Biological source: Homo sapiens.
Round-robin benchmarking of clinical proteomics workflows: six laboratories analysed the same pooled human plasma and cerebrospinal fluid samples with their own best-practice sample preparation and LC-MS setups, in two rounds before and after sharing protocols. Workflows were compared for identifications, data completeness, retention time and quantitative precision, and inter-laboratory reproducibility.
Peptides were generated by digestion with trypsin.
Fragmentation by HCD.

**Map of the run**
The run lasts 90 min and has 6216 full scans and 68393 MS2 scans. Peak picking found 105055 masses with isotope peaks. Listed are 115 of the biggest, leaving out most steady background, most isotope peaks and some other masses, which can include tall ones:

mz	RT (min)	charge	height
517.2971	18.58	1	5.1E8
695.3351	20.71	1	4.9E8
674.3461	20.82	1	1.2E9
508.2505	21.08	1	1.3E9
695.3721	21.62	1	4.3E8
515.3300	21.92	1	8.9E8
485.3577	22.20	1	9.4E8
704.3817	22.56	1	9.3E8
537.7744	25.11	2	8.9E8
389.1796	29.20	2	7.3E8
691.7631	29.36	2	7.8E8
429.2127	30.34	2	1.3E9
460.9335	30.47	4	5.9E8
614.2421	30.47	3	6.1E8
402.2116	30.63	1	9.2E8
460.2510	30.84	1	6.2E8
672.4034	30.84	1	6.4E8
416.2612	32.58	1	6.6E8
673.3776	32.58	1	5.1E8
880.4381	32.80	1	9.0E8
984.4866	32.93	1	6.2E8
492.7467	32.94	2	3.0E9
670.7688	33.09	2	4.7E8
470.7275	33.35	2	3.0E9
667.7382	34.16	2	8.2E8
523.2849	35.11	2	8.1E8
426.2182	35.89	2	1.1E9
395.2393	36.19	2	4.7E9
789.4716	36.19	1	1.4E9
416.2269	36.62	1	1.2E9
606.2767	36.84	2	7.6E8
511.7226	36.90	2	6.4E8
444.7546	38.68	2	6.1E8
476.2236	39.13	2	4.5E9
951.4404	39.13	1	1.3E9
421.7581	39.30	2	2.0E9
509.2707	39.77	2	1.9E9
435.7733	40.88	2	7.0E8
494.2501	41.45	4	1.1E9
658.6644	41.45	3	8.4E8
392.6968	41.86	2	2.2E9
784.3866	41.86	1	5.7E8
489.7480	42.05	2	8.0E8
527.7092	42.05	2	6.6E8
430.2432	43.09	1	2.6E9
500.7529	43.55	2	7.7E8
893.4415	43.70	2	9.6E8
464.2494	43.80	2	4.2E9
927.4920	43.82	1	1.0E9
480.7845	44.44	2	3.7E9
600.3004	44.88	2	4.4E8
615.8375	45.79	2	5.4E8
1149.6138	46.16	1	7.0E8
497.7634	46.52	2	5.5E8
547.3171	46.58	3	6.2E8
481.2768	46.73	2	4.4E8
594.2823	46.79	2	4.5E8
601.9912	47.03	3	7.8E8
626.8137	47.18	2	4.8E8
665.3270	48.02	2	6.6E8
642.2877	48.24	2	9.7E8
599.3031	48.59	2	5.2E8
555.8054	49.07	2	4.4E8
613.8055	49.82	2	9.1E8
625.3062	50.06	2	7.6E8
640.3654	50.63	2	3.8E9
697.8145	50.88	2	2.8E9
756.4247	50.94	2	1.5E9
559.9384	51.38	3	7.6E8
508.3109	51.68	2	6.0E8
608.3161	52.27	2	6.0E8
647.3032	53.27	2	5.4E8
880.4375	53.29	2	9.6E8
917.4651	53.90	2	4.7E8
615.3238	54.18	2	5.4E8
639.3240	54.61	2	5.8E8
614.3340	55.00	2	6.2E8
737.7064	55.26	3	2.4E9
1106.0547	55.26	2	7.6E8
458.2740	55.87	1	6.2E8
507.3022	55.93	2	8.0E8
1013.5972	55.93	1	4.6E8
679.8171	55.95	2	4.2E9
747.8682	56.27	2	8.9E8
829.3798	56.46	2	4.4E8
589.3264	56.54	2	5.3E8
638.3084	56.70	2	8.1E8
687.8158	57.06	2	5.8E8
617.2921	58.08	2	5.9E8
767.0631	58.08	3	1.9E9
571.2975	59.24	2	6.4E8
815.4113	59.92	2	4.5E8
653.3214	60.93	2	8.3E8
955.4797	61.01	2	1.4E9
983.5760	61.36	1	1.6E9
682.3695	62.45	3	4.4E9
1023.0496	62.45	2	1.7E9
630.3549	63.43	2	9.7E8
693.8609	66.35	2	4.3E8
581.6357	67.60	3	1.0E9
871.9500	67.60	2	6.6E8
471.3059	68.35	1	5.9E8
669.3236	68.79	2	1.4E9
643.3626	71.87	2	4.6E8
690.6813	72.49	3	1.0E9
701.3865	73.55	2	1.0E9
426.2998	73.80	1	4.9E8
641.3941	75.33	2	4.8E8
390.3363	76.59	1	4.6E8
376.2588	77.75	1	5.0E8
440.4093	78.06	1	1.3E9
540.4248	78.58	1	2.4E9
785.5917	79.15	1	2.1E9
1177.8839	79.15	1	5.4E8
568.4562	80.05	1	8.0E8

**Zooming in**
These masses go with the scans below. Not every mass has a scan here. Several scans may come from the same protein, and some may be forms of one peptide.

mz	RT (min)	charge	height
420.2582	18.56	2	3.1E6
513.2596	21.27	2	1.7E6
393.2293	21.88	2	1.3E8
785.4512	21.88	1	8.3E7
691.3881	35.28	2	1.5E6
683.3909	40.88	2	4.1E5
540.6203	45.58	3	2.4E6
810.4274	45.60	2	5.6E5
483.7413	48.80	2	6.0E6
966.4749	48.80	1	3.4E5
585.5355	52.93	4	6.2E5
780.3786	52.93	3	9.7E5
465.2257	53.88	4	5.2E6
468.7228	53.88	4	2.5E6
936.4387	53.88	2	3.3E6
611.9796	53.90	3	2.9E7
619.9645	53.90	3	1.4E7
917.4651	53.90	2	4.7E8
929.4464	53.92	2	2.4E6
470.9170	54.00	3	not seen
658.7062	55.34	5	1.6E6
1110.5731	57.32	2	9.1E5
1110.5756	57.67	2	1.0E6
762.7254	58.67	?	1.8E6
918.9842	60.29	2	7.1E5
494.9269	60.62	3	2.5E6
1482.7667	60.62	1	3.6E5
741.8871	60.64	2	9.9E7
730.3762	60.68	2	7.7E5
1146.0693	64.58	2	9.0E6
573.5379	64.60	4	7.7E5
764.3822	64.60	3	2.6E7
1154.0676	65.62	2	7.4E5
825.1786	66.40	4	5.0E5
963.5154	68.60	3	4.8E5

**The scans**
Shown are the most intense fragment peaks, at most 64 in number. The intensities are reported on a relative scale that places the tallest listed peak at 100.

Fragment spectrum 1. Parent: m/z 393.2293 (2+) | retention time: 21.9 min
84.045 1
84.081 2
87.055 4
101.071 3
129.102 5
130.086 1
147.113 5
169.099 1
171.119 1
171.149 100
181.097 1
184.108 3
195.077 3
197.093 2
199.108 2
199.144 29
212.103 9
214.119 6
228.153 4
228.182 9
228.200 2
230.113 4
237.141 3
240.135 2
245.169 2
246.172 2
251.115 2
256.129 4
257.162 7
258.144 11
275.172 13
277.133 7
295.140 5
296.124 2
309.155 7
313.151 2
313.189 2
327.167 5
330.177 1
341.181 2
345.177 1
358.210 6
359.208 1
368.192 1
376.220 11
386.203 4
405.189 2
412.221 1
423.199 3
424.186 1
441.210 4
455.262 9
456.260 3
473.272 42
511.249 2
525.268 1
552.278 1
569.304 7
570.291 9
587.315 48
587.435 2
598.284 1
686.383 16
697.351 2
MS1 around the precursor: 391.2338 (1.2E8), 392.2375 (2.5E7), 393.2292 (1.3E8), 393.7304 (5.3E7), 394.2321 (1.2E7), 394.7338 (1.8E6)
Fragment matches:
m/z 171.149: a2
m/z 587.315: y5
m/z 473.272: y4
m/z 199.144: b2
m/z 686.383: y6
m/z 275.172: y2
m/z 376.220: y3
m/z 258.144: y2-17
m/z 570.291: y5-17
m/z 455.262: y4-18
m/z 212.103: NP internal
m/z 569.304: y5-18
m/z 309.155: PTQ-18 internal
m/z 257.162: y2-18
m/z 214.119: VN internal
m/z 358.210: y3-18
m/z 147.113: y1
m/z 129.102: y1-18
m/z 295.140: NPT-18 internal
m/z 327.167: PTQ internal
m/z 230.113: TQ internal
m/z 441.210: NPTQ internal
m/z 87.055: immonium N
m/z 237.141: y4(2+)
m/z 184.108: NP-28 internal
m/z 101.071: immonium Q
m/z 313.189: b3
m/z 84.081: immonium K-17
m/z 199.108: PT internal
m/z 313.151: NPT internal
m/z 412.221: VNPT internal
m/z 130.086: y1-17
m/z 181.097: PT-18 internal
m/z 84.045: immonium Q-17
What it could be:
1) VVNPTQK (99%)
From: Alpha-1-antitrypsin (SERPINA1, P01009) (or a close relative)

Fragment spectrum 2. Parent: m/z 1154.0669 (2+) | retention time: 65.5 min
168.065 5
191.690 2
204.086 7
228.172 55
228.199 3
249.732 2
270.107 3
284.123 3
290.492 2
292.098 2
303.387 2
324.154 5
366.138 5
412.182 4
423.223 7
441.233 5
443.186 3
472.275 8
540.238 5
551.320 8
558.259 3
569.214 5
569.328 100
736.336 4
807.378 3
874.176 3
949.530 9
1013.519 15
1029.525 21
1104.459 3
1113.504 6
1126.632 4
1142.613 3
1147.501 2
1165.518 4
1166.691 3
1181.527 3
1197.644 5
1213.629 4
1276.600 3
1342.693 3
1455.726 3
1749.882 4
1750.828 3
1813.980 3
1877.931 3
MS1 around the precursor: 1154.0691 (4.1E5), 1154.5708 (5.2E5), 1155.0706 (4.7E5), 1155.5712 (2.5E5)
Fragment matches:
m/z 569.328: y5
m/z 228.172: y2-18
m/z 1029.525: y9
m/z 472.275: y4
m/z 551.320: y5-18
m/z 423.223: PPEV internal
m/z 324.154: PPE internal
m/z 540.238: b7-18
m/z 1165.518: b12
m/z 412.182: b5-18
m/z 1749.882: y15
m/z 1142.613: y10
m/z 1877.931: y17
m/z 1342.693: y12
m/z 558.259: PM[Dioxidation]SIP internal
m/z 270.107: b3-18
m/z 1147.501: b12-18
What it could be:
1) GTEAAGAM[Oxidation]FLEAIPM[Dioxidation]SIPPEVK (40%)
From: Alpha-1-antitrypsin (SERPINA1, P01009), if the peptide is right

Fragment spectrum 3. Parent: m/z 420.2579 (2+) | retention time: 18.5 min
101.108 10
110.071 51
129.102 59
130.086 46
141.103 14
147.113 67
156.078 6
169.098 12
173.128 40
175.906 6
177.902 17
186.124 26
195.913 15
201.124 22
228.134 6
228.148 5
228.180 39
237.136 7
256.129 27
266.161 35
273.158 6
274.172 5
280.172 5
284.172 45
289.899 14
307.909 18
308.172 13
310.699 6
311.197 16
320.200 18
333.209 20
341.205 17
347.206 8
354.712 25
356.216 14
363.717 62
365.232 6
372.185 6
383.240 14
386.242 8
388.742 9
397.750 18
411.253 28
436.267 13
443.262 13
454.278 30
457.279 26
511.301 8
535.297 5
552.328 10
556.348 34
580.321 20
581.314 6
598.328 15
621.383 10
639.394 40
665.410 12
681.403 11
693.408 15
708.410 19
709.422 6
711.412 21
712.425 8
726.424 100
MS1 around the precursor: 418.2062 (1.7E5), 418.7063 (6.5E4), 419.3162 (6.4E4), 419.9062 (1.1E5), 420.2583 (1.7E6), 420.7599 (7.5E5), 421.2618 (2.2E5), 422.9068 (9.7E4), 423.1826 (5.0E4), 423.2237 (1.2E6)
Fragment matches:
m/z 726.424: y6
m/z 147.113: y1
m/z 363.717: y6(2+)
m/z 129.102: y1-18
m/z 110.071: immonium H
m/z 130.086: y1-17
m/z 284.172: y2
m/z 173.128: a2
m/z 639.394: y5
m/z 266.161: y2-18
m/z 556.348: b5
m/z 454.278: y4
m/z 411.253: precursor-18(2+)
m/z 457.279: b4
m/z 354.712: y6-18(2+)
m/z 201.124: b2
m/z 708.410: y6-18
m/z 320.200: y5(2+)
m/z 693.408: b6
m/z 383.240: y3
m/z 308.172: AVH internal
m/z 443.262: SK[Carbamidomethyl]AV internal
m/z 436.267: y4-18
m/z 665.410: a6
m/z 101.108: immonium K
m/z 386.242: b3
m/z 347.206: b6(2+)
m/z 237.136: VH internal
m/z 273.158: SK[Carbamidomethyl] internal
m/z 365.232: y3-18
What it could be:
1) LSK[Carbamidomethyl]AVHK (90%)
From: Alpha-1-antitrypsin (SERPINA1, P01009)

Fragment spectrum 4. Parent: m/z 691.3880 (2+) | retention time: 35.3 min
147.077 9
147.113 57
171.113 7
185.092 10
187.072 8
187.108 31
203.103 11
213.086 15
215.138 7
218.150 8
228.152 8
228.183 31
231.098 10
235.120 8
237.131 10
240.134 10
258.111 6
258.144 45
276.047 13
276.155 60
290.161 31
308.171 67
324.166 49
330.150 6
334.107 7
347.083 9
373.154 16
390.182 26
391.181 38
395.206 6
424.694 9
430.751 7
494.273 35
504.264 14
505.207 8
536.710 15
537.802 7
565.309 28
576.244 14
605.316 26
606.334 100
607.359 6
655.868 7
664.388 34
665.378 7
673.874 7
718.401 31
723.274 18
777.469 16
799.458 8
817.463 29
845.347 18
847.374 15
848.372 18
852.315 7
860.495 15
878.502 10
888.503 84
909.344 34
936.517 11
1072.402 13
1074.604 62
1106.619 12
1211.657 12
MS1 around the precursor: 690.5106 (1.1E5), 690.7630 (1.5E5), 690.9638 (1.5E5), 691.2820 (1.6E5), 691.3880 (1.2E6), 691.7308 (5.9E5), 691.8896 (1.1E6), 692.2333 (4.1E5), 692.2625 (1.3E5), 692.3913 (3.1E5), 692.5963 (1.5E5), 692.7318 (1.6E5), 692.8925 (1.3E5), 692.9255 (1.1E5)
Fragment matches:
m/z 606.334: y10(2+)
m/z 888.503: y8
m/z 308.171: b3
m/z 1074.604: y9
m/z 276.155: y2
m/z 147.113: y1
m/z 324.166: HK[Carboxymethyl] internal
m/z 258.144: y2-18
m/z 391.181: y3
m/z 494.273: b4
m/z 290.161: b3-18
m/z 718.401: y6
m/z 817.463: y7
m/z 565.309: b5
m/z 605.316: y5
m/z 777.469: b7
m/z 860.495: b8-18
m/z 504.264: y4
m/z 1211.657: y10
m/z 1106.619: b10
m/z 878.502: b8
m/z 799.458: y7-18
m/z 537.802: y9(2+)
m/z 430.751: b8-18(2+)
m/z 655.868: y11(2+)
m/z 215.138: LT internal
m/z 171.113: b2
m/z 395.206: HK[Carboxymethyl]A internal
What it could be:
1) AVHK[Carboxymethyl]AVLTIDEK (75%)
From: Alpha-1-antitrypsin (SERPINA1, P01009), if the peptide is right

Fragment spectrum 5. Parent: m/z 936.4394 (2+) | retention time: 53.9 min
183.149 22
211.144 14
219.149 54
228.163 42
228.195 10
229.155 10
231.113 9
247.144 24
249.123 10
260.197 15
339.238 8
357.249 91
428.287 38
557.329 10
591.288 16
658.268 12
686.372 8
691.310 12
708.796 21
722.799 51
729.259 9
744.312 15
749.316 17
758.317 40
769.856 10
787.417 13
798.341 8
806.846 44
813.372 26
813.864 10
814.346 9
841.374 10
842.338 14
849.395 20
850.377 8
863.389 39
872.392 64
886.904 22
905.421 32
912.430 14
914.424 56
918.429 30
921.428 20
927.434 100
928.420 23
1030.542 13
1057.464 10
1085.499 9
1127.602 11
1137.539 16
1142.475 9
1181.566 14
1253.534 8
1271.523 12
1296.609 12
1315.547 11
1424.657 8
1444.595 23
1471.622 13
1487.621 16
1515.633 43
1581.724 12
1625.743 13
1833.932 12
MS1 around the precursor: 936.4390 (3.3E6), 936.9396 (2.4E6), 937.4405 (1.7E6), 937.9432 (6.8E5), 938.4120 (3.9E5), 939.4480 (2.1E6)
Fragment matches: -
What it could be: no reliable match

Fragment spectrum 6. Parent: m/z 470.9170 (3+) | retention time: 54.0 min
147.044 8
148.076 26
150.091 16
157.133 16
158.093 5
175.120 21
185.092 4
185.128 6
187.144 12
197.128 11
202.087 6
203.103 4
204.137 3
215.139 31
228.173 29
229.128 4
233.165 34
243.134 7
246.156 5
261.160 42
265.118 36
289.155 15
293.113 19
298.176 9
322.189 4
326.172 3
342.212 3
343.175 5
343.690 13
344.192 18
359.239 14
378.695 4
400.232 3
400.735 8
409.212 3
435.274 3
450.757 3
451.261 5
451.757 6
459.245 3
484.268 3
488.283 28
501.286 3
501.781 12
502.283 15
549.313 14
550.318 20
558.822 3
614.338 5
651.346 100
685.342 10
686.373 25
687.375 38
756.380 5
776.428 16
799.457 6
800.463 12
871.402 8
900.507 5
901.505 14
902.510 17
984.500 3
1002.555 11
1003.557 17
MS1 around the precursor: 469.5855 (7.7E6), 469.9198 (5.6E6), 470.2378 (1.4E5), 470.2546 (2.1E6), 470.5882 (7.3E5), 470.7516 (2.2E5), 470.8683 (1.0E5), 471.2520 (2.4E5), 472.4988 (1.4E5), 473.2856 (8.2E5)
Fragment matches:
m/z 175.120: y1
m/z 157.133: a2
m/z 685.342: y5
m/z 871.402: y7
m/z 185.128: b2
m/z 343.175: y5(2+)
m/z 756.380: y6
m/z 158.093: y1-17
m/z 322.189: y2
m/z 378.695: y6(2+)
m/z 459.245: y3
m/z 984.500: y8
What it could be:
1) ALELLDAPEHFR (90%)
From: Transmembrane protein 132A (TMEM132A, Q24JP5)

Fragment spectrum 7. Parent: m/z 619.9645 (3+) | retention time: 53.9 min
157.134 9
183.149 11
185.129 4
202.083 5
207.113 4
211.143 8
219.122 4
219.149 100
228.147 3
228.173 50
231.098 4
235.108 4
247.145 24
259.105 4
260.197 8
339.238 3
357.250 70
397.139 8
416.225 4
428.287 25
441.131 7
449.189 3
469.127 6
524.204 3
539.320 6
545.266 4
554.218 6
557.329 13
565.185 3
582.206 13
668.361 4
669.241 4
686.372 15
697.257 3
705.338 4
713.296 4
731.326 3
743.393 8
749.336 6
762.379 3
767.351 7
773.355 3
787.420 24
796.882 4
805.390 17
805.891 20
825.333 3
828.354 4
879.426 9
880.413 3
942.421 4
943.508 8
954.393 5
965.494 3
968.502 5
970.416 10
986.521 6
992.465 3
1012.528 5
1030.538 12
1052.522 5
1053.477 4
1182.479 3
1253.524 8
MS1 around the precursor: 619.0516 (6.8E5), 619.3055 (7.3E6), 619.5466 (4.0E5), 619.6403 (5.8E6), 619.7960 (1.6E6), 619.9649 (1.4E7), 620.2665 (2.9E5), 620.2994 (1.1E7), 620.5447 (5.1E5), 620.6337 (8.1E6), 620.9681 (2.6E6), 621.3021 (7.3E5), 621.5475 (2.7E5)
Fragment matches:
m/z 219.149: a2
m/z 357.250: y3
m/z 428.287: y4
m/z 787.420: y7
m/z 247.145: b2
m/z 686.372: y6
m/z 557.329: y5
m/z 1030.538: y10
m/z 183.149: PL-28 internal
m/z 211.143: PL internal
m/z 260.197: y2
m/z 943.508: y9
m/z 539.320: y5-18
m/z 954.393: b10-18
m/z 202.083: SN internal
m/z 1012.528: y10-18
m/z 231.098: TE internal
m/z 668.361: y6-18
m/z 259.105: SNG internal
m/z 207.113: FS-28 internal
m/z 828.354: b8
m/z 235.108: FS internal
m/z 339.238: y3-18
m/z 697.257: b7-18
What it could be:
1) VFSNGADLSGVTEEAPLK plus an aluminium ion in place of three protons (+23.958 Da), site not determined (90%)
From: Alpha-1-antitrypsin (SERPINA1, P01009)

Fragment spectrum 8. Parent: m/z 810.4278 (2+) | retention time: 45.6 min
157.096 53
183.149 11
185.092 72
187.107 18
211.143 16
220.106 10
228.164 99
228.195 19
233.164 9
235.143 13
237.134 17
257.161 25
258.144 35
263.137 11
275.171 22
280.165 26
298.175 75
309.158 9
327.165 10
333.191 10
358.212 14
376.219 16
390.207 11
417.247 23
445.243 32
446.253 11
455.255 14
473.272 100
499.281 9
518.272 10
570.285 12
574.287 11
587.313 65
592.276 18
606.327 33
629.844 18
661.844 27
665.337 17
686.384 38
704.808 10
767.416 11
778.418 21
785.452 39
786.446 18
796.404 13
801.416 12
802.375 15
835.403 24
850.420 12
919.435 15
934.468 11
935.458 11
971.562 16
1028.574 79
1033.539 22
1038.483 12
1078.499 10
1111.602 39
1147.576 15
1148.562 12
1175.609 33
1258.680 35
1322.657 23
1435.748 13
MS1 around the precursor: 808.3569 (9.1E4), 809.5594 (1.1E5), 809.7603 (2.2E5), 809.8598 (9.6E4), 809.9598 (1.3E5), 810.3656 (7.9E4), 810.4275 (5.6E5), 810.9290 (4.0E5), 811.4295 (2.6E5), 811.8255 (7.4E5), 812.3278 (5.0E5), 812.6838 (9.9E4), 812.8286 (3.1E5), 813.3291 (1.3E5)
Relative to scan 1, this peptide measures about 834.40 Da heavier. Recurring here: that scan's y2, y3, y4, y5 and y6. Moved by the same mass: scan 1's b2 to 1033.539 (b9 here), b3 to 1147.576 (b10 here).
Fragment matches:
m/z 473.272: y4
m/z 1028.574: y9
m/z 298.175: b3
m/z 185.092: b2
m/z 587.313: y5
m/z 157.096: a2
m/z 1111.602: y10-64
m/z 785.452: y7
m/z 686.384: y6
m/z 1258.680: y11-64
m/z 258.144: y2-17
m/z 1175.609: y10
m/z 445.243: b4
m/z 661.844: y11(2+)
m/z 280.165: b3-18
m/z 257.161: y2-18
m/z 835.403: b7
m/z 417.247: a4
m/z 1322.657: y11
m/z 275.171: y2
m/z 1033.539: b9
m/z 592.276: b5
m/z 629.844: y11-64(2+)
m/z 376.219: y3
m/z 211.143: PL internal
m/z 971.562: y8
m/z 1147.576: b10
m/z 455.255: y4-18
m/z 358.212: y3-18
m/z 1435.748: y12
m/z 801.416: precursor-18(2+)
m/z 570.285: y5-17
m/z 934.468: b8
m/z 183.149: PL-28 internal
m/z 574.287: b10(2+)
m/z 327.165: PTQ internal
What it could be:
1) SPLFM[Oxidation]GK[Carboxymethyl]VVNPTQK (75%)
From: Alpha-1-antitrypsin (SERPINA1, P01009), if the peptide is right

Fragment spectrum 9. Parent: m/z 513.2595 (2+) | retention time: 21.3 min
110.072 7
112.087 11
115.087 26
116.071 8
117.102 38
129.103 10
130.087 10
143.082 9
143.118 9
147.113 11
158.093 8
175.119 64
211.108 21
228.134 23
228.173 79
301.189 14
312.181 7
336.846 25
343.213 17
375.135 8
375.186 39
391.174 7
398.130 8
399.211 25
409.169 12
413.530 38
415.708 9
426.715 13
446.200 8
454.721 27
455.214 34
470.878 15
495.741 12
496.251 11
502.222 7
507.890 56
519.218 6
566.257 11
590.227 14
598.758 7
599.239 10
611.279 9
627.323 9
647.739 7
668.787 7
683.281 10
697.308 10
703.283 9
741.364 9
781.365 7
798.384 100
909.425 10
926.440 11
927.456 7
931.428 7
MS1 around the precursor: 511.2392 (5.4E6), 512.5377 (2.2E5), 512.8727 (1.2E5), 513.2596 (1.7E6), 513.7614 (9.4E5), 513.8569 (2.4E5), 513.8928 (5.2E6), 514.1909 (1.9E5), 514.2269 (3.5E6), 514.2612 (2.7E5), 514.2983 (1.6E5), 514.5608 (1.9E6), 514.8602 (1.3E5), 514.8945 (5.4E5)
Fragment matches:
m/z 798.384: y7
m/z 175.119: y1
m/z 455.214: y8-17(2+)
m/z 454.721: y8-18(2+)
m/z 399.211: y3
m/z 228.134: b2
m/z 211.108: b2-17
m/z 112.087: immonium R-17
m/z 926.440: y8
m/z 909.425: y8-17
m/z 697.308: b7-17
m/z 741.364: y6
m/z 627.323: y5
m/z 158.093: y1-17
m/z 110.072: immonium H
m/z 312.181: y2
m/z 781.365: y7-17
What it could be:
1) VQGNDISHR (99%)
From: V-set and transmembrane domain-containing protein 2B (VSTM2B, A6NLU5)

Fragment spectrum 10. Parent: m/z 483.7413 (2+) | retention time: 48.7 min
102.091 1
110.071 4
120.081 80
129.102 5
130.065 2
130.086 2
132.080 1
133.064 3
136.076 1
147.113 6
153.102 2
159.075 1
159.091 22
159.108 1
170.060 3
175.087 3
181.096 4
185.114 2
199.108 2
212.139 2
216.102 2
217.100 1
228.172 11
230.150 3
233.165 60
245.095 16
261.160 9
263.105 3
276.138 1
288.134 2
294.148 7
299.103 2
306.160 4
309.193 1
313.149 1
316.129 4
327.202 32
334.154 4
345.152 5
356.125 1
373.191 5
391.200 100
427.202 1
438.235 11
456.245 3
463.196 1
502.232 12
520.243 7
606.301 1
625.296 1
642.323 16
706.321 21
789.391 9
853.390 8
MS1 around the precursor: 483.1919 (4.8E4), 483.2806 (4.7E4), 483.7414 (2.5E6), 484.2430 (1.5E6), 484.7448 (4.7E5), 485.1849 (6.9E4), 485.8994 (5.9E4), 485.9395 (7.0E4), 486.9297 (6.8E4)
Fragment matches:
m/z 391.200: y3
m/z 120.081: immonium F
m/z 233.165: a2
m/z 327.202: y3-64
m/z 159.091: immonium W
m/z 706.321: y5
m/z 642.323: y5-64
m/z 245.095: PM[Oxidation] internal
m/z 502.232: y4-18
m/z 789.391: y6-64
m/z 261.160: b2
m/z 853.390: y6
m/z 294.148: y2
m/z 520.243: y4
m/z 147.113: y1
m/z 345.152: y5-17(2+)
m/z 373.191: y3-18
m/z 129.102: y1-18
m/z 316.129: WE internal
m/z 334.154: FW internal
m/z 306.160: FW-28 internal
m/z 456.245: y4-64
m/z 230.150: y2-64
m/z 130.086: y1-17
m/z 288.134: WE-28 internal
m/z 427.202: y6(2+)
m/z 463.196: FWE internal
m/z 217.100: PM[Oxidation]-28 internal
m/z 276.138: y2-18
What it could be:
1) LFWEPM[Oxidation]K (99%)
From: Glutathione peroxidase 3 (GPX3, P22352) (or a close relative)

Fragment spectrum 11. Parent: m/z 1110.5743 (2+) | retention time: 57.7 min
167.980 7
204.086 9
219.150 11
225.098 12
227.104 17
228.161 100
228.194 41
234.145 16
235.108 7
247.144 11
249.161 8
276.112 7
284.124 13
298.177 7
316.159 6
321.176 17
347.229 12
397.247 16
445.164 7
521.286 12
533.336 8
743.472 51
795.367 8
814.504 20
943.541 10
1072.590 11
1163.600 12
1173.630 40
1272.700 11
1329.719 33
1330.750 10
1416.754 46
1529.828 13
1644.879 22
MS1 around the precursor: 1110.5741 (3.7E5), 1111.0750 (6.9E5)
Fragment matches:
m/z 743.472: y6
m/z 1416.754: y13
m/z 1173.630: y10
m/z 1329.719: y12
m/z 1644.879: y15
m/z 814.504: y7
m/z 234.145: y2
m/z 397.247: PLK[Carboxymethyl] internal
m/z 1529.828: y14
m/z 347.229: y3
m/z 1272.700: y11
m/z 1072.590: y9
m/z 247.144: b2
m/z 219.150: a2
m/z 943.541: y8
m/z 533.336: y4
m/z 235.108: FS internal
What it could be:
1) VFSNGADLSGVTEEAPLK[Carboxymethyl]LSK (75%)
From: Alpha-1-antitrypsin (SERPINA1, P01009), if the peptide is right

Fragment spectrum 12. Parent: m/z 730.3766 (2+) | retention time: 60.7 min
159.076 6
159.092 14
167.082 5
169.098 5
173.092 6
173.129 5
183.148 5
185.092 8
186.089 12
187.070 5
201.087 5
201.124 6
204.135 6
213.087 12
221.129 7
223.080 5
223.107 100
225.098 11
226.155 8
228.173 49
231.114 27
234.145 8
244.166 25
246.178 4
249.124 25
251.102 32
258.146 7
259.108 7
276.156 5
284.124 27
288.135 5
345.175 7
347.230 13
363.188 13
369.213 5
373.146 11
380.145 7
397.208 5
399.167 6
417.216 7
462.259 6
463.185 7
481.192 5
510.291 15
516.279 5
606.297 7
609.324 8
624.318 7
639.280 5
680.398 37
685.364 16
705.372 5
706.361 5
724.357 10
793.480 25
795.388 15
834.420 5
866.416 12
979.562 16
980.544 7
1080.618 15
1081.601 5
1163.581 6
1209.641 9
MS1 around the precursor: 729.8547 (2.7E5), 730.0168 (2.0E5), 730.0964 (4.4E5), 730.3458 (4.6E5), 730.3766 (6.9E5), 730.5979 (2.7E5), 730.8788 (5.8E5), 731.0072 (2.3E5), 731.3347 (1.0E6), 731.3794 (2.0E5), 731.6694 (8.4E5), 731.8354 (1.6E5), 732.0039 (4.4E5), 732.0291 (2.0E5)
Fragment matches:
m/z 223.107: a2
m/z 680.398: y6
m/z 251.102: b2
m/z 793.480: y7
m/z 979.562: y8
m/z 1080.618: y9
m/z 510.291: y4
m/z 159.092: immonium W
m/z 347.230: y3
m/z 1209.641: y10
m/z 463.185: b4-18
m/z 380.145: b3
m/z 481.192: b4
m/z 246.178: y2
What it could be:
1) SYETWIGIYTVK (99%)
From: Mammalian ependymin-related protein 1 (EPDR1, Q9UM22)

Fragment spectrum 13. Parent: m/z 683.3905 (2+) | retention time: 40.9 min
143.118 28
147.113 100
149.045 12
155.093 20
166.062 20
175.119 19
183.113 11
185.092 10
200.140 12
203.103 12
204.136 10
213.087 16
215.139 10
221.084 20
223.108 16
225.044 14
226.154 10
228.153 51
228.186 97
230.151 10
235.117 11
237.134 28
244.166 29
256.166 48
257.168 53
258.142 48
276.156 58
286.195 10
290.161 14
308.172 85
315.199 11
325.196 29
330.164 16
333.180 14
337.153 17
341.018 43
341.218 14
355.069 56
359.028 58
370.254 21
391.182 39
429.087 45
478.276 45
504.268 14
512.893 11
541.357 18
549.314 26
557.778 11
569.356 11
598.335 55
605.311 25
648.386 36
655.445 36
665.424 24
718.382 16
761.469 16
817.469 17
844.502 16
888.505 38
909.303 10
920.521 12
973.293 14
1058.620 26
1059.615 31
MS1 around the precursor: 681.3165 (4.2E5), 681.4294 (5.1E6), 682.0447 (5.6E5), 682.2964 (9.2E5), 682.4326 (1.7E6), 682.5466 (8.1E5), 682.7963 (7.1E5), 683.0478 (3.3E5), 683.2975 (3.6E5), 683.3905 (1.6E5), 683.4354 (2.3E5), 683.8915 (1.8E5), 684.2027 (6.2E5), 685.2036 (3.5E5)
Fragment matches:
m/z 147.113: y1
m/z 308.172: b3
m/z 276.156: y2
m/z 598.335: y10(2+)
m/z 258.142: y2-18
m/z 478.276: b4
m/z 391.182: y3
m/z 888.505: y8
m/z 648.386: b6
m/z 1059.615: y9 M+1
m/z 143.118: a2
m/z 1058.620: y9
m/z 549.314: b5
m/z 605.311: y5
m/z 817.469: y7
m/z 330.164: TID internal
m/z 844.502: b8-18
m/z 761.469: b7
m/z 341.218: K[Acetyl]AV internal
m/z 290.161: b3-18
m/z 504.268: y4
What it could be:
1) AVHK[Acetyl]AVLTIDEK (90%)
From: Alpha-1-antitrypsin (SERPINA1, P01009)

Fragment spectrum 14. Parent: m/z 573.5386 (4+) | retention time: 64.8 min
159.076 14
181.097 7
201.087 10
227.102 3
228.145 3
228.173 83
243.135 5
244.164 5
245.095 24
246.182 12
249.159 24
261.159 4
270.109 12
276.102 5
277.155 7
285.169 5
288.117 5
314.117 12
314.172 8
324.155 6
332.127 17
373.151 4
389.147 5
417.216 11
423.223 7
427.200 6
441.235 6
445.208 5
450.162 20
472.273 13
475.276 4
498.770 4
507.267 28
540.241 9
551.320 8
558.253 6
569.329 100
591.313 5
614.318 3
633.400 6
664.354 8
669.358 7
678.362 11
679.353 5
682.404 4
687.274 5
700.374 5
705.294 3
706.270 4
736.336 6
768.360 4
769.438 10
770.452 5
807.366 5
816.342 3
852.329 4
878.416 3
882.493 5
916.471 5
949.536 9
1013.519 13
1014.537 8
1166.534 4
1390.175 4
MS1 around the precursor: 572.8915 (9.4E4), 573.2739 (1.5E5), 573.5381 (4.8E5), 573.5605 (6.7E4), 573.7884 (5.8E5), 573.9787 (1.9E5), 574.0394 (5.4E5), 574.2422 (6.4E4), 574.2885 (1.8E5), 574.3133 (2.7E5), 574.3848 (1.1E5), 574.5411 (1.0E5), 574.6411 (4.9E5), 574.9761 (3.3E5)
Fragment matches:
m/z 569.329: y5
m/z 507.267: y9(2+)
m/z 332.127: PM[Oxidation]S internal
m/z 159.076: b2
m/z 472.273: y4
m/z 1013.519: y9
m/z 246.182: y2
m/z 314.117: PM[Oxidation]S-18 internal
m/z 270.109: b3-18
m/z 769.438: y7
m/z 540.241: b7-18
m/z 314.172: LEA internal
m/z 551.320: y5-18
m/z 423.223: PPEV internal
m/z 324.155: PPE internal
m/z 558.253: b7
m/z 276.102: GAM[Oxidation] internal
m/z 687.274: b8-18
m/z 916.471: y8
m/z 285.169: y5(2+)
m/z 288.117: b3
m/z 445.208: IPM[Oxidation]S internal
m/z 682.404: y6
m/z 705.294: b8
What it could be:
1) GTEAAGAM[Oxidation]FLEAIPM[Oxidation]SIPPEVK (99%)
From: Alpha-1-antitrypsin (SERPINA1, P01009)

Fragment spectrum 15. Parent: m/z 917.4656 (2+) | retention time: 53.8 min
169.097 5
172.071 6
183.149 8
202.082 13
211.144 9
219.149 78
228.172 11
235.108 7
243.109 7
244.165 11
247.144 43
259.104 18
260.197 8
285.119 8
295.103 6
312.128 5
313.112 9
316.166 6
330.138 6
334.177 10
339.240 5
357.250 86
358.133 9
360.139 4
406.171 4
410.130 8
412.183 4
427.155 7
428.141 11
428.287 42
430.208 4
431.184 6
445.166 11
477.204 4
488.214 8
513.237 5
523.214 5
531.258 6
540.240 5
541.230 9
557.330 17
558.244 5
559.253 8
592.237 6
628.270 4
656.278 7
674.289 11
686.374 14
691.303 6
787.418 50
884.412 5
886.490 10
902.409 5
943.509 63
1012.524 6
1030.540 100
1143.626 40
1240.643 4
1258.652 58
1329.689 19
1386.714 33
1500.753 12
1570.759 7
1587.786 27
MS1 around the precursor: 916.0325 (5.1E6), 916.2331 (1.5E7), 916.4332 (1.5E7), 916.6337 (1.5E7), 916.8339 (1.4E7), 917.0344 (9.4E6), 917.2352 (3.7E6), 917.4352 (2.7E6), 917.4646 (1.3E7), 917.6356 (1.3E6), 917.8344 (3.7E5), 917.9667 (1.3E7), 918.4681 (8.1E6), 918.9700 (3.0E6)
Relative to scan 7, the neutral mass is about 23.96 Da lighter. Recurring here: that scan's y2, y3, y4, y5, y6, y7, y9 and y10.
Fragment matches:
m/z 1030.540: y10
m/z 357.250: y3
m/z 219.149: a2
m/z 943.509: y9
m/z 1258.652: y12
m/z 787.418: y7
m/z 247.144: b2
m/z 428.287: y4
m/z 1143.626: y11
m/z 1386.714: y14
m/z 1587.786: y16
m/z 1329.689: y13
m/z 259.104: SNG internal
m/z 557.330: y5
m/z 686.374: y6
m/z 202.082: SN internal
m/z 1500.753: y15
m/z 334.177: b3
m/z 886.490: y8
m/z 358.133: NGAD internal
m/z 211.144: PL internal
m/z 183.149: PL-28 internal
m/z 260.197: y2
m/z 488.214: b5-17
m/z 559.253: b6-17
m/z 235.108: FS internal
m/z 1570.759: y16-17
m/z 243.109: NGA internal
m/z 691.303: b7
m/z 172.071: NG internal
m/z 1012.524: y10-18
m/z 316.166: b3-18
m/z 339.240: y3-18
m/z 169.097: AP internal
m/z 1240.643: y12-18
m/z 406.171: FSNG internal
m/z 360.139: TEE internal
m/z 430.208: b4-18
What it could be:
1) VFSNGADLSGVTEEAPLK (99%)
From: Alpha-1-antitrypsin (SERPINA1, P01009)

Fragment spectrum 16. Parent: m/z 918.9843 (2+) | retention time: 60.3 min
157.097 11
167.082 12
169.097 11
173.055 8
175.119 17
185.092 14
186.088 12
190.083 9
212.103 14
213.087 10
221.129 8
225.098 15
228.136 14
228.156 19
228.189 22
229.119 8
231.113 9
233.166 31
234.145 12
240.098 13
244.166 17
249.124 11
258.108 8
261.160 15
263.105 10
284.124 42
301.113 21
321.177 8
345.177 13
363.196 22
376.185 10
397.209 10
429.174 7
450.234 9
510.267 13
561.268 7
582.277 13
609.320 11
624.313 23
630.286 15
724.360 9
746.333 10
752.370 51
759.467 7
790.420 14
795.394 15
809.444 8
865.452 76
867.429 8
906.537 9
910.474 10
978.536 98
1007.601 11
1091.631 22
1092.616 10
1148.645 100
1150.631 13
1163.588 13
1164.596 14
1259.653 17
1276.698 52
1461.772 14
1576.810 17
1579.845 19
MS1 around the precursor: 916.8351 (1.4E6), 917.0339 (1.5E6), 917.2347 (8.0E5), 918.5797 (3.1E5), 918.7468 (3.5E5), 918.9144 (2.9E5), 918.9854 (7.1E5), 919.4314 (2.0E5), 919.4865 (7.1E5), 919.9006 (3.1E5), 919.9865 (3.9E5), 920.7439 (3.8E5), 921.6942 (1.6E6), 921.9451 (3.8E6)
Fragment matches:
m/z 1148.645: y10
m/z 978.536: y8
m/z 865.452: y7
m/z 1276.698: y11
m/z 752.370: y6
m/z 233.166: a2
m/z 624.313: y5
m/z 363.196: y3
m/z 1091.631: y9
m/z 301.113: N[Deamidated]GQ internal
m/z 1576.810: y14
m/z 1259.653: y11-17
m/z 175.119: y1
m/z 261.160: b2
m/z 1461.772: y13
m/z 510.267: y4
m/z 186.088: GQ internal
m/z 376.185: b3
m/z 910.474: precursor-17(2+)
m/z 263.105: FN[Deamidated] internal
m/z 746.333: b7
m/z 173.055: N[Deamidated]G internal
m/z 561.268: b5
m/z 429.174: N[Deamidated]GQQ internal
What it could be:
1) LFN[Deamidated]GQQGIIIQNFSTR (99%)
From: Neuronal growth regulator 1 (NEGR1, Q7Z3B1)

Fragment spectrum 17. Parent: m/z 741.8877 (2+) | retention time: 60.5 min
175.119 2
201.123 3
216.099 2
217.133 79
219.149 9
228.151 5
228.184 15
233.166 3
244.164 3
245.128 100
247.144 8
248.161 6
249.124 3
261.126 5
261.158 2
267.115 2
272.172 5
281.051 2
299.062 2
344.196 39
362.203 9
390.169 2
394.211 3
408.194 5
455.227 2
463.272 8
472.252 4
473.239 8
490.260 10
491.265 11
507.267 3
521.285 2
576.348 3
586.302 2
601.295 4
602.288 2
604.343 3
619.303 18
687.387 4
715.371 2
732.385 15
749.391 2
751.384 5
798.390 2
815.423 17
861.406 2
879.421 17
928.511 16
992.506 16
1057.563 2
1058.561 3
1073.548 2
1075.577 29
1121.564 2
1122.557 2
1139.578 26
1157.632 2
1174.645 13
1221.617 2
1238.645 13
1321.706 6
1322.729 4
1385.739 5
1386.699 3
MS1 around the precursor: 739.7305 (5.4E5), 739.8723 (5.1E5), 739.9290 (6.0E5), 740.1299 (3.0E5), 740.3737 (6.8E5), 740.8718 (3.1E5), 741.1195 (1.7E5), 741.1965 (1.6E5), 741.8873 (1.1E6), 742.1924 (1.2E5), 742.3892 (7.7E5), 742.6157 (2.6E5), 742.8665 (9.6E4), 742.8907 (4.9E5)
Fragment matches:
m/z 245.128: b2
m/z 217.133: a2
m/z 344.196: b3
m/z 1075.577: y9-64
m/z 1139.578: y9
m/z 619.303: y5
m/z 815.423: y7-64
m/z 879.421: y7
m/z 992.506: y8
m/z 928.511: y8-64
m/z 732.385: y6
m/z 1174.645: y10-64
m/z 1238.645: y10
m/z 491.265: b4
m/z 490.260: y4
m/z 362.203: y3
m/z 219.149: FV-28 internal
m/z 473.239: y4-17
m/z 247.144: FV internal
m/z 463.272: a4
m/z 248.161: y2
m/z 1321.706: y11-64
m/z 751.384: b6
m/z 408.194: FLM[Oxidation] internal
m/z 261.126: LM[Oxidation] internal
m/z 601.295: y5-18
m/z 472.252: y4-18
m/z 687.387: b6-64
m/z 604.343: b5
m/z 507.267: VFLM[Oxidation] internal
m/z 394.211: FVF internal
m/z 233.166: FL-28 internal
m/z 390.169: M[Oxidation]IE internal
m/z 1122.557: y9-17
m/z 1057.563: b9-64
m/z 861.406: y7-18
m/z 1221.617: y10-17
m/z 261.158: FL internal
m/z 216.099: NT internal
m/z 1121.564: b9
What it could be:
1) PFVFLM[Oxidation]IEQNTK (99%)
From: Alpha-1-antitrypsin (SERPINA1, P01009)

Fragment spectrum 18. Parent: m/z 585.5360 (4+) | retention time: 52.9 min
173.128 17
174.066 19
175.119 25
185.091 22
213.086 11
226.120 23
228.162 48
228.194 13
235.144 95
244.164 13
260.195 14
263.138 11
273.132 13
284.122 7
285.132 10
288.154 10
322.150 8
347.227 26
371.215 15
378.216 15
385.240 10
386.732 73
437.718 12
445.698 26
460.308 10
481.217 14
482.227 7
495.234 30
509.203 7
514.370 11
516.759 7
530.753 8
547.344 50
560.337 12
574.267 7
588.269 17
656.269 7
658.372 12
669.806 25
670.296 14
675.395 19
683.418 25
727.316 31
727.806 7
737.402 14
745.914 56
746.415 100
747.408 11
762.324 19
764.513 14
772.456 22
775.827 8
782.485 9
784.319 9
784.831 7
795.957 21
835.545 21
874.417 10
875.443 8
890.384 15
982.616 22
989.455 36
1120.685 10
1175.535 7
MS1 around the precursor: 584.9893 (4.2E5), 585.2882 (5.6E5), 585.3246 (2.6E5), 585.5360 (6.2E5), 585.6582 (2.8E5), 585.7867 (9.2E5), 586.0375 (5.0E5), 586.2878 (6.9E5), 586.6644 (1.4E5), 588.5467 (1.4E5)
Fragment matches:
m/z 386.732: y7(2+)
m/z 547.344: y5
m/z 989.455: b9
m/z 727.316: b12(2+)
m/z 495.234: b9(2+)
m/z 445.698: b8(2+)
m/z 347.227: y3
m/z 669.806: b11(2+)
m/z 226.120: PAG internal
m/z 772.456: y7
m/z 185.091: a2
m/z 762.324: b7
m/z 675.395: y6
m/z 588.269: b10(2+)
m/z 378.216: y7-17(2+)
m/z 890.384: b8
m/z 260.195: y2
m/z 658.372: y6-17
m/z 213.086: b2
m/z 288.154: SIS internal
m/z 460.308: y4
m/z 775.827: b13-17(2+)
m/z 1175.535: b10
m/z 284.122: b3
What it could be:
1) DPAGHFHQVWYDNPQSISLK (99%)
From: Di-N-acetylchitobiase (CTBS, Q01459)
Probably mixed in: YVGGQEHFAHLLILR, 3+, precursor 584.99. Ions: y1 175.119, b2 263.138, y4 514.370, y6 764.513, y7 835.545, y8 982.616

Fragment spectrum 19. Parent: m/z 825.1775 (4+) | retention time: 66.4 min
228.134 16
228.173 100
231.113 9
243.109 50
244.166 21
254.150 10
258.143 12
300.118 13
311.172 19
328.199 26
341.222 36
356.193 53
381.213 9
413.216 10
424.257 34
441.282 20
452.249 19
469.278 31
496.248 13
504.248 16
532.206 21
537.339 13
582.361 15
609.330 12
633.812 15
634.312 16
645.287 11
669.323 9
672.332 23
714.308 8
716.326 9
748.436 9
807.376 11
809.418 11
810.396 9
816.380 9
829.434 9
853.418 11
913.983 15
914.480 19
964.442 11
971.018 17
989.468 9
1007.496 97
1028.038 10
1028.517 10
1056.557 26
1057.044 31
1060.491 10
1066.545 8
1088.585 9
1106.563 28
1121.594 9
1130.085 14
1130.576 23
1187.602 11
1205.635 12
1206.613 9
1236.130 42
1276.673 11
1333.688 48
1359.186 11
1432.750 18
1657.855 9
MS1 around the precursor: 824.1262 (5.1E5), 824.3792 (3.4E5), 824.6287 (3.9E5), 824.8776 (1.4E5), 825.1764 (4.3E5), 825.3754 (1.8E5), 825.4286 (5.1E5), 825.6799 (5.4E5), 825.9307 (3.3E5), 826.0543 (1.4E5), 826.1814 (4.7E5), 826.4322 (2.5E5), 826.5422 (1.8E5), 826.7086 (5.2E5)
Fragment matches:
m/z 1007.496: y9
m/z 356.193: b4
m/z 243.109: b3
m/z 1333.688: y13
m/z 1236.130: y24(2+)
m/z 469.278: b5
m/z 1106.563: y10
m/z 1056.557: y21(2+)
m/z 328.199: a4
m/z 672.332: y6
m/z 532.206: PDFGD internal
m/z 441.282: a5
m/z 914.480: y18(2+) M+1
m/z 452.249: b5-17
m/z 1432.750: y14
m/z 228.134: NL internal
m/z 504.248: y9(2+)
m/z 913.983: y18(2+)
m/z 582.361: b6
m/z 1130.085: y22(2+)
m/z 300.118: SPD internal
m/z 1205.635: y11
m/z 258.143: AVS internal
m/z 853.418: y25(3+)
m/z 1187.602: y23(2+)
m/z 645.287: PDFGDI internal
m/z 1276.673: y12
m/z 1028.038: y20(2+)
m/z 381.213: y3
What it could be:
1) GANLLLSASPDFGDIAVSHVGAVVPTHGFSSFK (99%)
From: Soluble calcium-activated nucleotidase 1 (CANT1, Q8WVQ1)

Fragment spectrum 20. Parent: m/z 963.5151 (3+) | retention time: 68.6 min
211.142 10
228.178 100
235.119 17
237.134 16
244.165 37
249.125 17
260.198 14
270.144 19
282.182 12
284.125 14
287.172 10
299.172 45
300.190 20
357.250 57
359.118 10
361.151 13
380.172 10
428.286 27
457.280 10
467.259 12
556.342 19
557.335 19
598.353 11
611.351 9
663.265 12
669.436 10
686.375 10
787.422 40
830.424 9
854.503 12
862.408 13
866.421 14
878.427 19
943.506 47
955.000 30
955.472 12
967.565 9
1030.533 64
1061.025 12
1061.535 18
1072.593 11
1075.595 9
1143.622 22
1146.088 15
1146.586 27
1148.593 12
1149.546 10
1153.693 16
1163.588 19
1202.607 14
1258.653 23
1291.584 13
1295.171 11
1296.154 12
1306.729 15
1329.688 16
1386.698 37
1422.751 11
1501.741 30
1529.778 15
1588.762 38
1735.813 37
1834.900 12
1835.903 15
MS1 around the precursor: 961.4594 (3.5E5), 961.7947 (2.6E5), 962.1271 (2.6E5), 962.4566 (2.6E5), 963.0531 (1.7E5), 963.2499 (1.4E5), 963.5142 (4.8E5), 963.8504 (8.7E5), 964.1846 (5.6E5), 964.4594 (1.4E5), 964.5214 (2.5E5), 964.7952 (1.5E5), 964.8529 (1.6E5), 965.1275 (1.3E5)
Relative to scan 15, the neutral mass is about 1054.61 Da heavier. Shared peaks include scan 15's y6, y7, y9, y10, y11, y12, y13 and y14.
Fragment matches:
m/z 1030.533: y10
m/z 357.250: y3
m/z 943.506: y9
m/z 299.172: LGQ internal
m/z 787.422: y7
m/z 1386.698: y14
m/z 428.286: y4
m/z 1146.586: y22(2+) M+1
m/z 1258.653: y12
m/z 1143.622: y11
m/z 300.190: b3
m/z 557.335: y5
m/z 1061.535: y20(2+) M+1
m/z 1329.688: y13
m/z 1146.088: y22(2+)
m/z 260.198: y2
m/z 1061.025: y20(2+)
m/z 467.259: b5-18
m/z 282.182: b3-18
m/z 598.353: b6
m/z 1295.171: y25(2+)
m/z 686.375: y6
What it could be:
1) SVLGQLGITK[Carboxymethyl]VFSNGADLSGVTEEAPLK (65%)
From: Alpha-1-antitrypsin (SERPINA1, P01009), if the peptide is right

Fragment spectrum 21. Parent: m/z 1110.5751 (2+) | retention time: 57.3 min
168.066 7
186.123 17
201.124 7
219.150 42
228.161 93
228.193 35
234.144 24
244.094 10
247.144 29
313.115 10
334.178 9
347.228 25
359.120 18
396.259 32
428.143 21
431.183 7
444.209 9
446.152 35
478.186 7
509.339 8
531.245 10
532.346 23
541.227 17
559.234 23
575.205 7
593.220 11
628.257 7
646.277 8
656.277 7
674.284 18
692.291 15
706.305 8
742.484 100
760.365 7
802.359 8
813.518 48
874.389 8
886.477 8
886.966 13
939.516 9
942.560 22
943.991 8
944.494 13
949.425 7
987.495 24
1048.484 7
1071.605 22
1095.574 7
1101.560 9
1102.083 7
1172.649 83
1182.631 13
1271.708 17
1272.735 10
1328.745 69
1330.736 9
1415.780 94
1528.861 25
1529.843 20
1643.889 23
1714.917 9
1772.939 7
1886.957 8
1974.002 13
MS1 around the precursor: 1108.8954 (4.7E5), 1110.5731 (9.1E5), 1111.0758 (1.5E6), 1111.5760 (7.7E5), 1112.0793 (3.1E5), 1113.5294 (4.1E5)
Fragment matches: -
What it could be: unidentified

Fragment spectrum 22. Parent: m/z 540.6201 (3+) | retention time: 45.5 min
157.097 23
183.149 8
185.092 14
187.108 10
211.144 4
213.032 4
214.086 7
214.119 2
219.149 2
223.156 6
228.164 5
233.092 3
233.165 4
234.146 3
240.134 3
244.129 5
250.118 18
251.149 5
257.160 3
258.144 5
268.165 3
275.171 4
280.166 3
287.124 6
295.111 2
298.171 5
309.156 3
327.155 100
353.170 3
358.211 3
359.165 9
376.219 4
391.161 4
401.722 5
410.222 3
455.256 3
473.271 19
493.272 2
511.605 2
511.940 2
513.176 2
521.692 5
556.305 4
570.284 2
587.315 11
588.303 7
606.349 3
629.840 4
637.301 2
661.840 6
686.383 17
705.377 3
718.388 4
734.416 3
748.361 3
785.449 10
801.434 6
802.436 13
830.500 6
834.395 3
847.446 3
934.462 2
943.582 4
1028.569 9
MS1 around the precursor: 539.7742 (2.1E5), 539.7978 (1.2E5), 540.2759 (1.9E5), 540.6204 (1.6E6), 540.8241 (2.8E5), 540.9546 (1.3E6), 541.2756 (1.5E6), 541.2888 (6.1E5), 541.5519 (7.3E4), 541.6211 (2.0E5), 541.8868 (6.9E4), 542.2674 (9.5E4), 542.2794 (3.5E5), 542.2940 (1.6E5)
Compared with scan 1, the neutral mass is about 834.39 Da heavier. Recurring here: scan 1's y2, y3, y4, y5 and y6.
Fragment matches:
m/z 157.097: a2
m/z 473.271: y4
m/z 686.383: y6
m/z 185.092: b2
m/z 587.315: y5
m/z 785.449: y7
m/z 1028.569: y9
m/z 588.303: y10(2+)
m/z 661.840: y11(2+)
m/z 258.144: y2-17
m/z 275.171: y2
m/z 629.840: y11-64(2+)
m/z 556.305: y10-64(2+)
m/z 718.388: y12(2+)
m/z 376.219: y3
m/z 391.161: M[Oxidation]GK[Carboxymethyl] internal
m/z 455.256: y4-18
m/z 280.166: b3-18
m/z 257.160: y2-18
m/z 358.211: y3-18
m/z 511.940: y13(3+) M+1
m/z 570.284: y5-17
m/z 511.605: y13(3+)
m/z 934.462: b8
What it could be:
1) SPLFM[Oxidation]GK[Carboxymethyl]VVNPTQK (75%)
From: Alpha-1-antitrypsin (SERPINA1, P01009), if the peptide is right

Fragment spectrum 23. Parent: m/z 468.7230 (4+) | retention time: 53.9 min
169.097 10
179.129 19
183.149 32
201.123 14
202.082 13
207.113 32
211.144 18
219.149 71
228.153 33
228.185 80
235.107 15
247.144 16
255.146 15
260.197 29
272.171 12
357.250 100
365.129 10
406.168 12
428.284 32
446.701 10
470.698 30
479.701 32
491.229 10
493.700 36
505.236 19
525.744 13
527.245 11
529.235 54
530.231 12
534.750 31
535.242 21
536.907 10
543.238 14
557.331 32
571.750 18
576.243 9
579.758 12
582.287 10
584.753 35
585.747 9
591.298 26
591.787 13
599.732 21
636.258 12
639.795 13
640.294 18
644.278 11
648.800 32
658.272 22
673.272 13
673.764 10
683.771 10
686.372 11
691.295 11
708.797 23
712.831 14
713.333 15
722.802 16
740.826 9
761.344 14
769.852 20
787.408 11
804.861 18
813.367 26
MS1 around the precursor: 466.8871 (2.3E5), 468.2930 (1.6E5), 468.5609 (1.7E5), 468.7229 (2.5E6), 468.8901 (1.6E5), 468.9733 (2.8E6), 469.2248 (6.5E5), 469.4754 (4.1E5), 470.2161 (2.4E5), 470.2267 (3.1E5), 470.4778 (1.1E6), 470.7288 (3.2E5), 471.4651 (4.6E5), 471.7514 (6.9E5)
Fragment matches: -
What it could be: not identified

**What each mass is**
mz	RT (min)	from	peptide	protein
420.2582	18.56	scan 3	LSK[Carbamidomethyl]AVHK	SERPINA1
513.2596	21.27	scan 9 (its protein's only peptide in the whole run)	VQGNDISHR	VSTM2B (rests on one peptide)
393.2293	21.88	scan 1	VVNPTQK	SERPINA1 (or a close relative)
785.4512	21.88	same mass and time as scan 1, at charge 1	VVNPTQK	SERPINA1 (or a close relative)
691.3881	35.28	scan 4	AVHK[Carboxymethyl]AVLTIDEK (uncertain)	SERPINA1, if the peptide is right
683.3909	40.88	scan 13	AVHK[Acetyl]AVLTIDEK	SERPINA1
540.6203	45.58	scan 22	SPLFM[Oxidation]GK[Carboxymethyl]VVNPTQK (uncertain)	SERPINA1, if the peptide is right
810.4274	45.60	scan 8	SPLFM[Oxidation]GK[Carboxymethyl]VVNPTQK (uncertain)	SERPINA1, if the peptide is right
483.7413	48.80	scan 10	LFWEPM[Oxidation]K	GPX3 (or a close relative)
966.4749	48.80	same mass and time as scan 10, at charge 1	LFWEPM[Oxidation]K	GPX3 (or a close relative)
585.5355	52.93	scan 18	DPAGHFHQVWYDNPQSISLK	CTBS
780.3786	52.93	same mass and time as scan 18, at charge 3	DPAGHFHQVWYDNPQSISLK	CTBS
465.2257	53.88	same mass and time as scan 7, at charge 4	VFSNGADLSGVTEEAPLK, carrying an aluminium ion in place of three protons (+23.958 Da) at an undetermined site	SERPINA1
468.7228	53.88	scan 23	unknown	-
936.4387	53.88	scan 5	unknown	-
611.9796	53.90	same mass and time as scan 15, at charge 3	VFSNGADLSGVTEEAPLK	SERPINA1
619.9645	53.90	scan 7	VFSNGADLSGVTEEAPLK, carrying an aluminium ion in place of three protons (+23.958 Da) at an undetermined site	SERPINA1
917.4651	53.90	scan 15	VFSNGADLSGVTEEAPLK	SERPINA1
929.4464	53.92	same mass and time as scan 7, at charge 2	VFSNGADLSGVTEEAPLK plus an aluminium ion in place of three protons (+23.958 Da), site not determined	SERPINA1
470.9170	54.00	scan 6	ALELLDAPEHFR	TMEM132A
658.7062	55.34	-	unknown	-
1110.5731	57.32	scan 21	unknown	-
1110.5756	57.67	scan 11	VFSNGADLSGVTEEAPLK[Carboxymethyl]LSK (uncertain)	SERPINA1, if the peptide is right
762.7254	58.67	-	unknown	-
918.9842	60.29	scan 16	LFN[Deamidated]GQQGIIIQNFSTR	NEGR1
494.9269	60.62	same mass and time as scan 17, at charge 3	PFVFLM[Oxidation]IEQNTK	SERPINA1
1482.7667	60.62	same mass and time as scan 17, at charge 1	PFVFLM[Oxidation]IEQNTK	SERPINA1
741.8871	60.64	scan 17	PFVFLM[Oxidation]IEQNTK	SERPINA1
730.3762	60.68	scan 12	SYETWIGIYTVK	EPDR1
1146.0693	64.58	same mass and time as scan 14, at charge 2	GTEAAGAM[Oxidation]FLEAIPM[Oxidation]SIPPEVK	SERPINA1
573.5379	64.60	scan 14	GTEAAGAM[Oxidation]FLEAIPM[Oxidation]SIPPEVK	SERPINA1
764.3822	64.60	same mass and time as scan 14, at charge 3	GTEAAGAM[Oxidation]FLEAIPM[Oxidation]SIPPEVK	SERPINA1
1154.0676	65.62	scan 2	GTEAAGAM[Oxidation]FLEAIPM[Dioxidation]SIPPEVK (only a guess)	SERPINA1, if the peptide is right
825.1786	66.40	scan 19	GANLLLSASPDFGDIAVSHVGAVVPTHGFSSFK	CANT1
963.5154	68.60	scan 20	SVLGQLGITK[Carboxymethyl]VFSNGADLSGVTEEAPLK (uncertain)	SERPINA1, if the peptide is right

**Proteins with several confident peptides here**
- Scans 1, 3, 7, 13, 14, 15 and 17: 6 peptides of Alpha-1-antitrypsin (SERPINA1, P01009). These scans cover residues 335-389, 393-404 and 412-418 of its 418 residues. 1 of the peptides could also come from a close relative. Scans 2, 4, 8, 11, 20 and 22 may belong here too.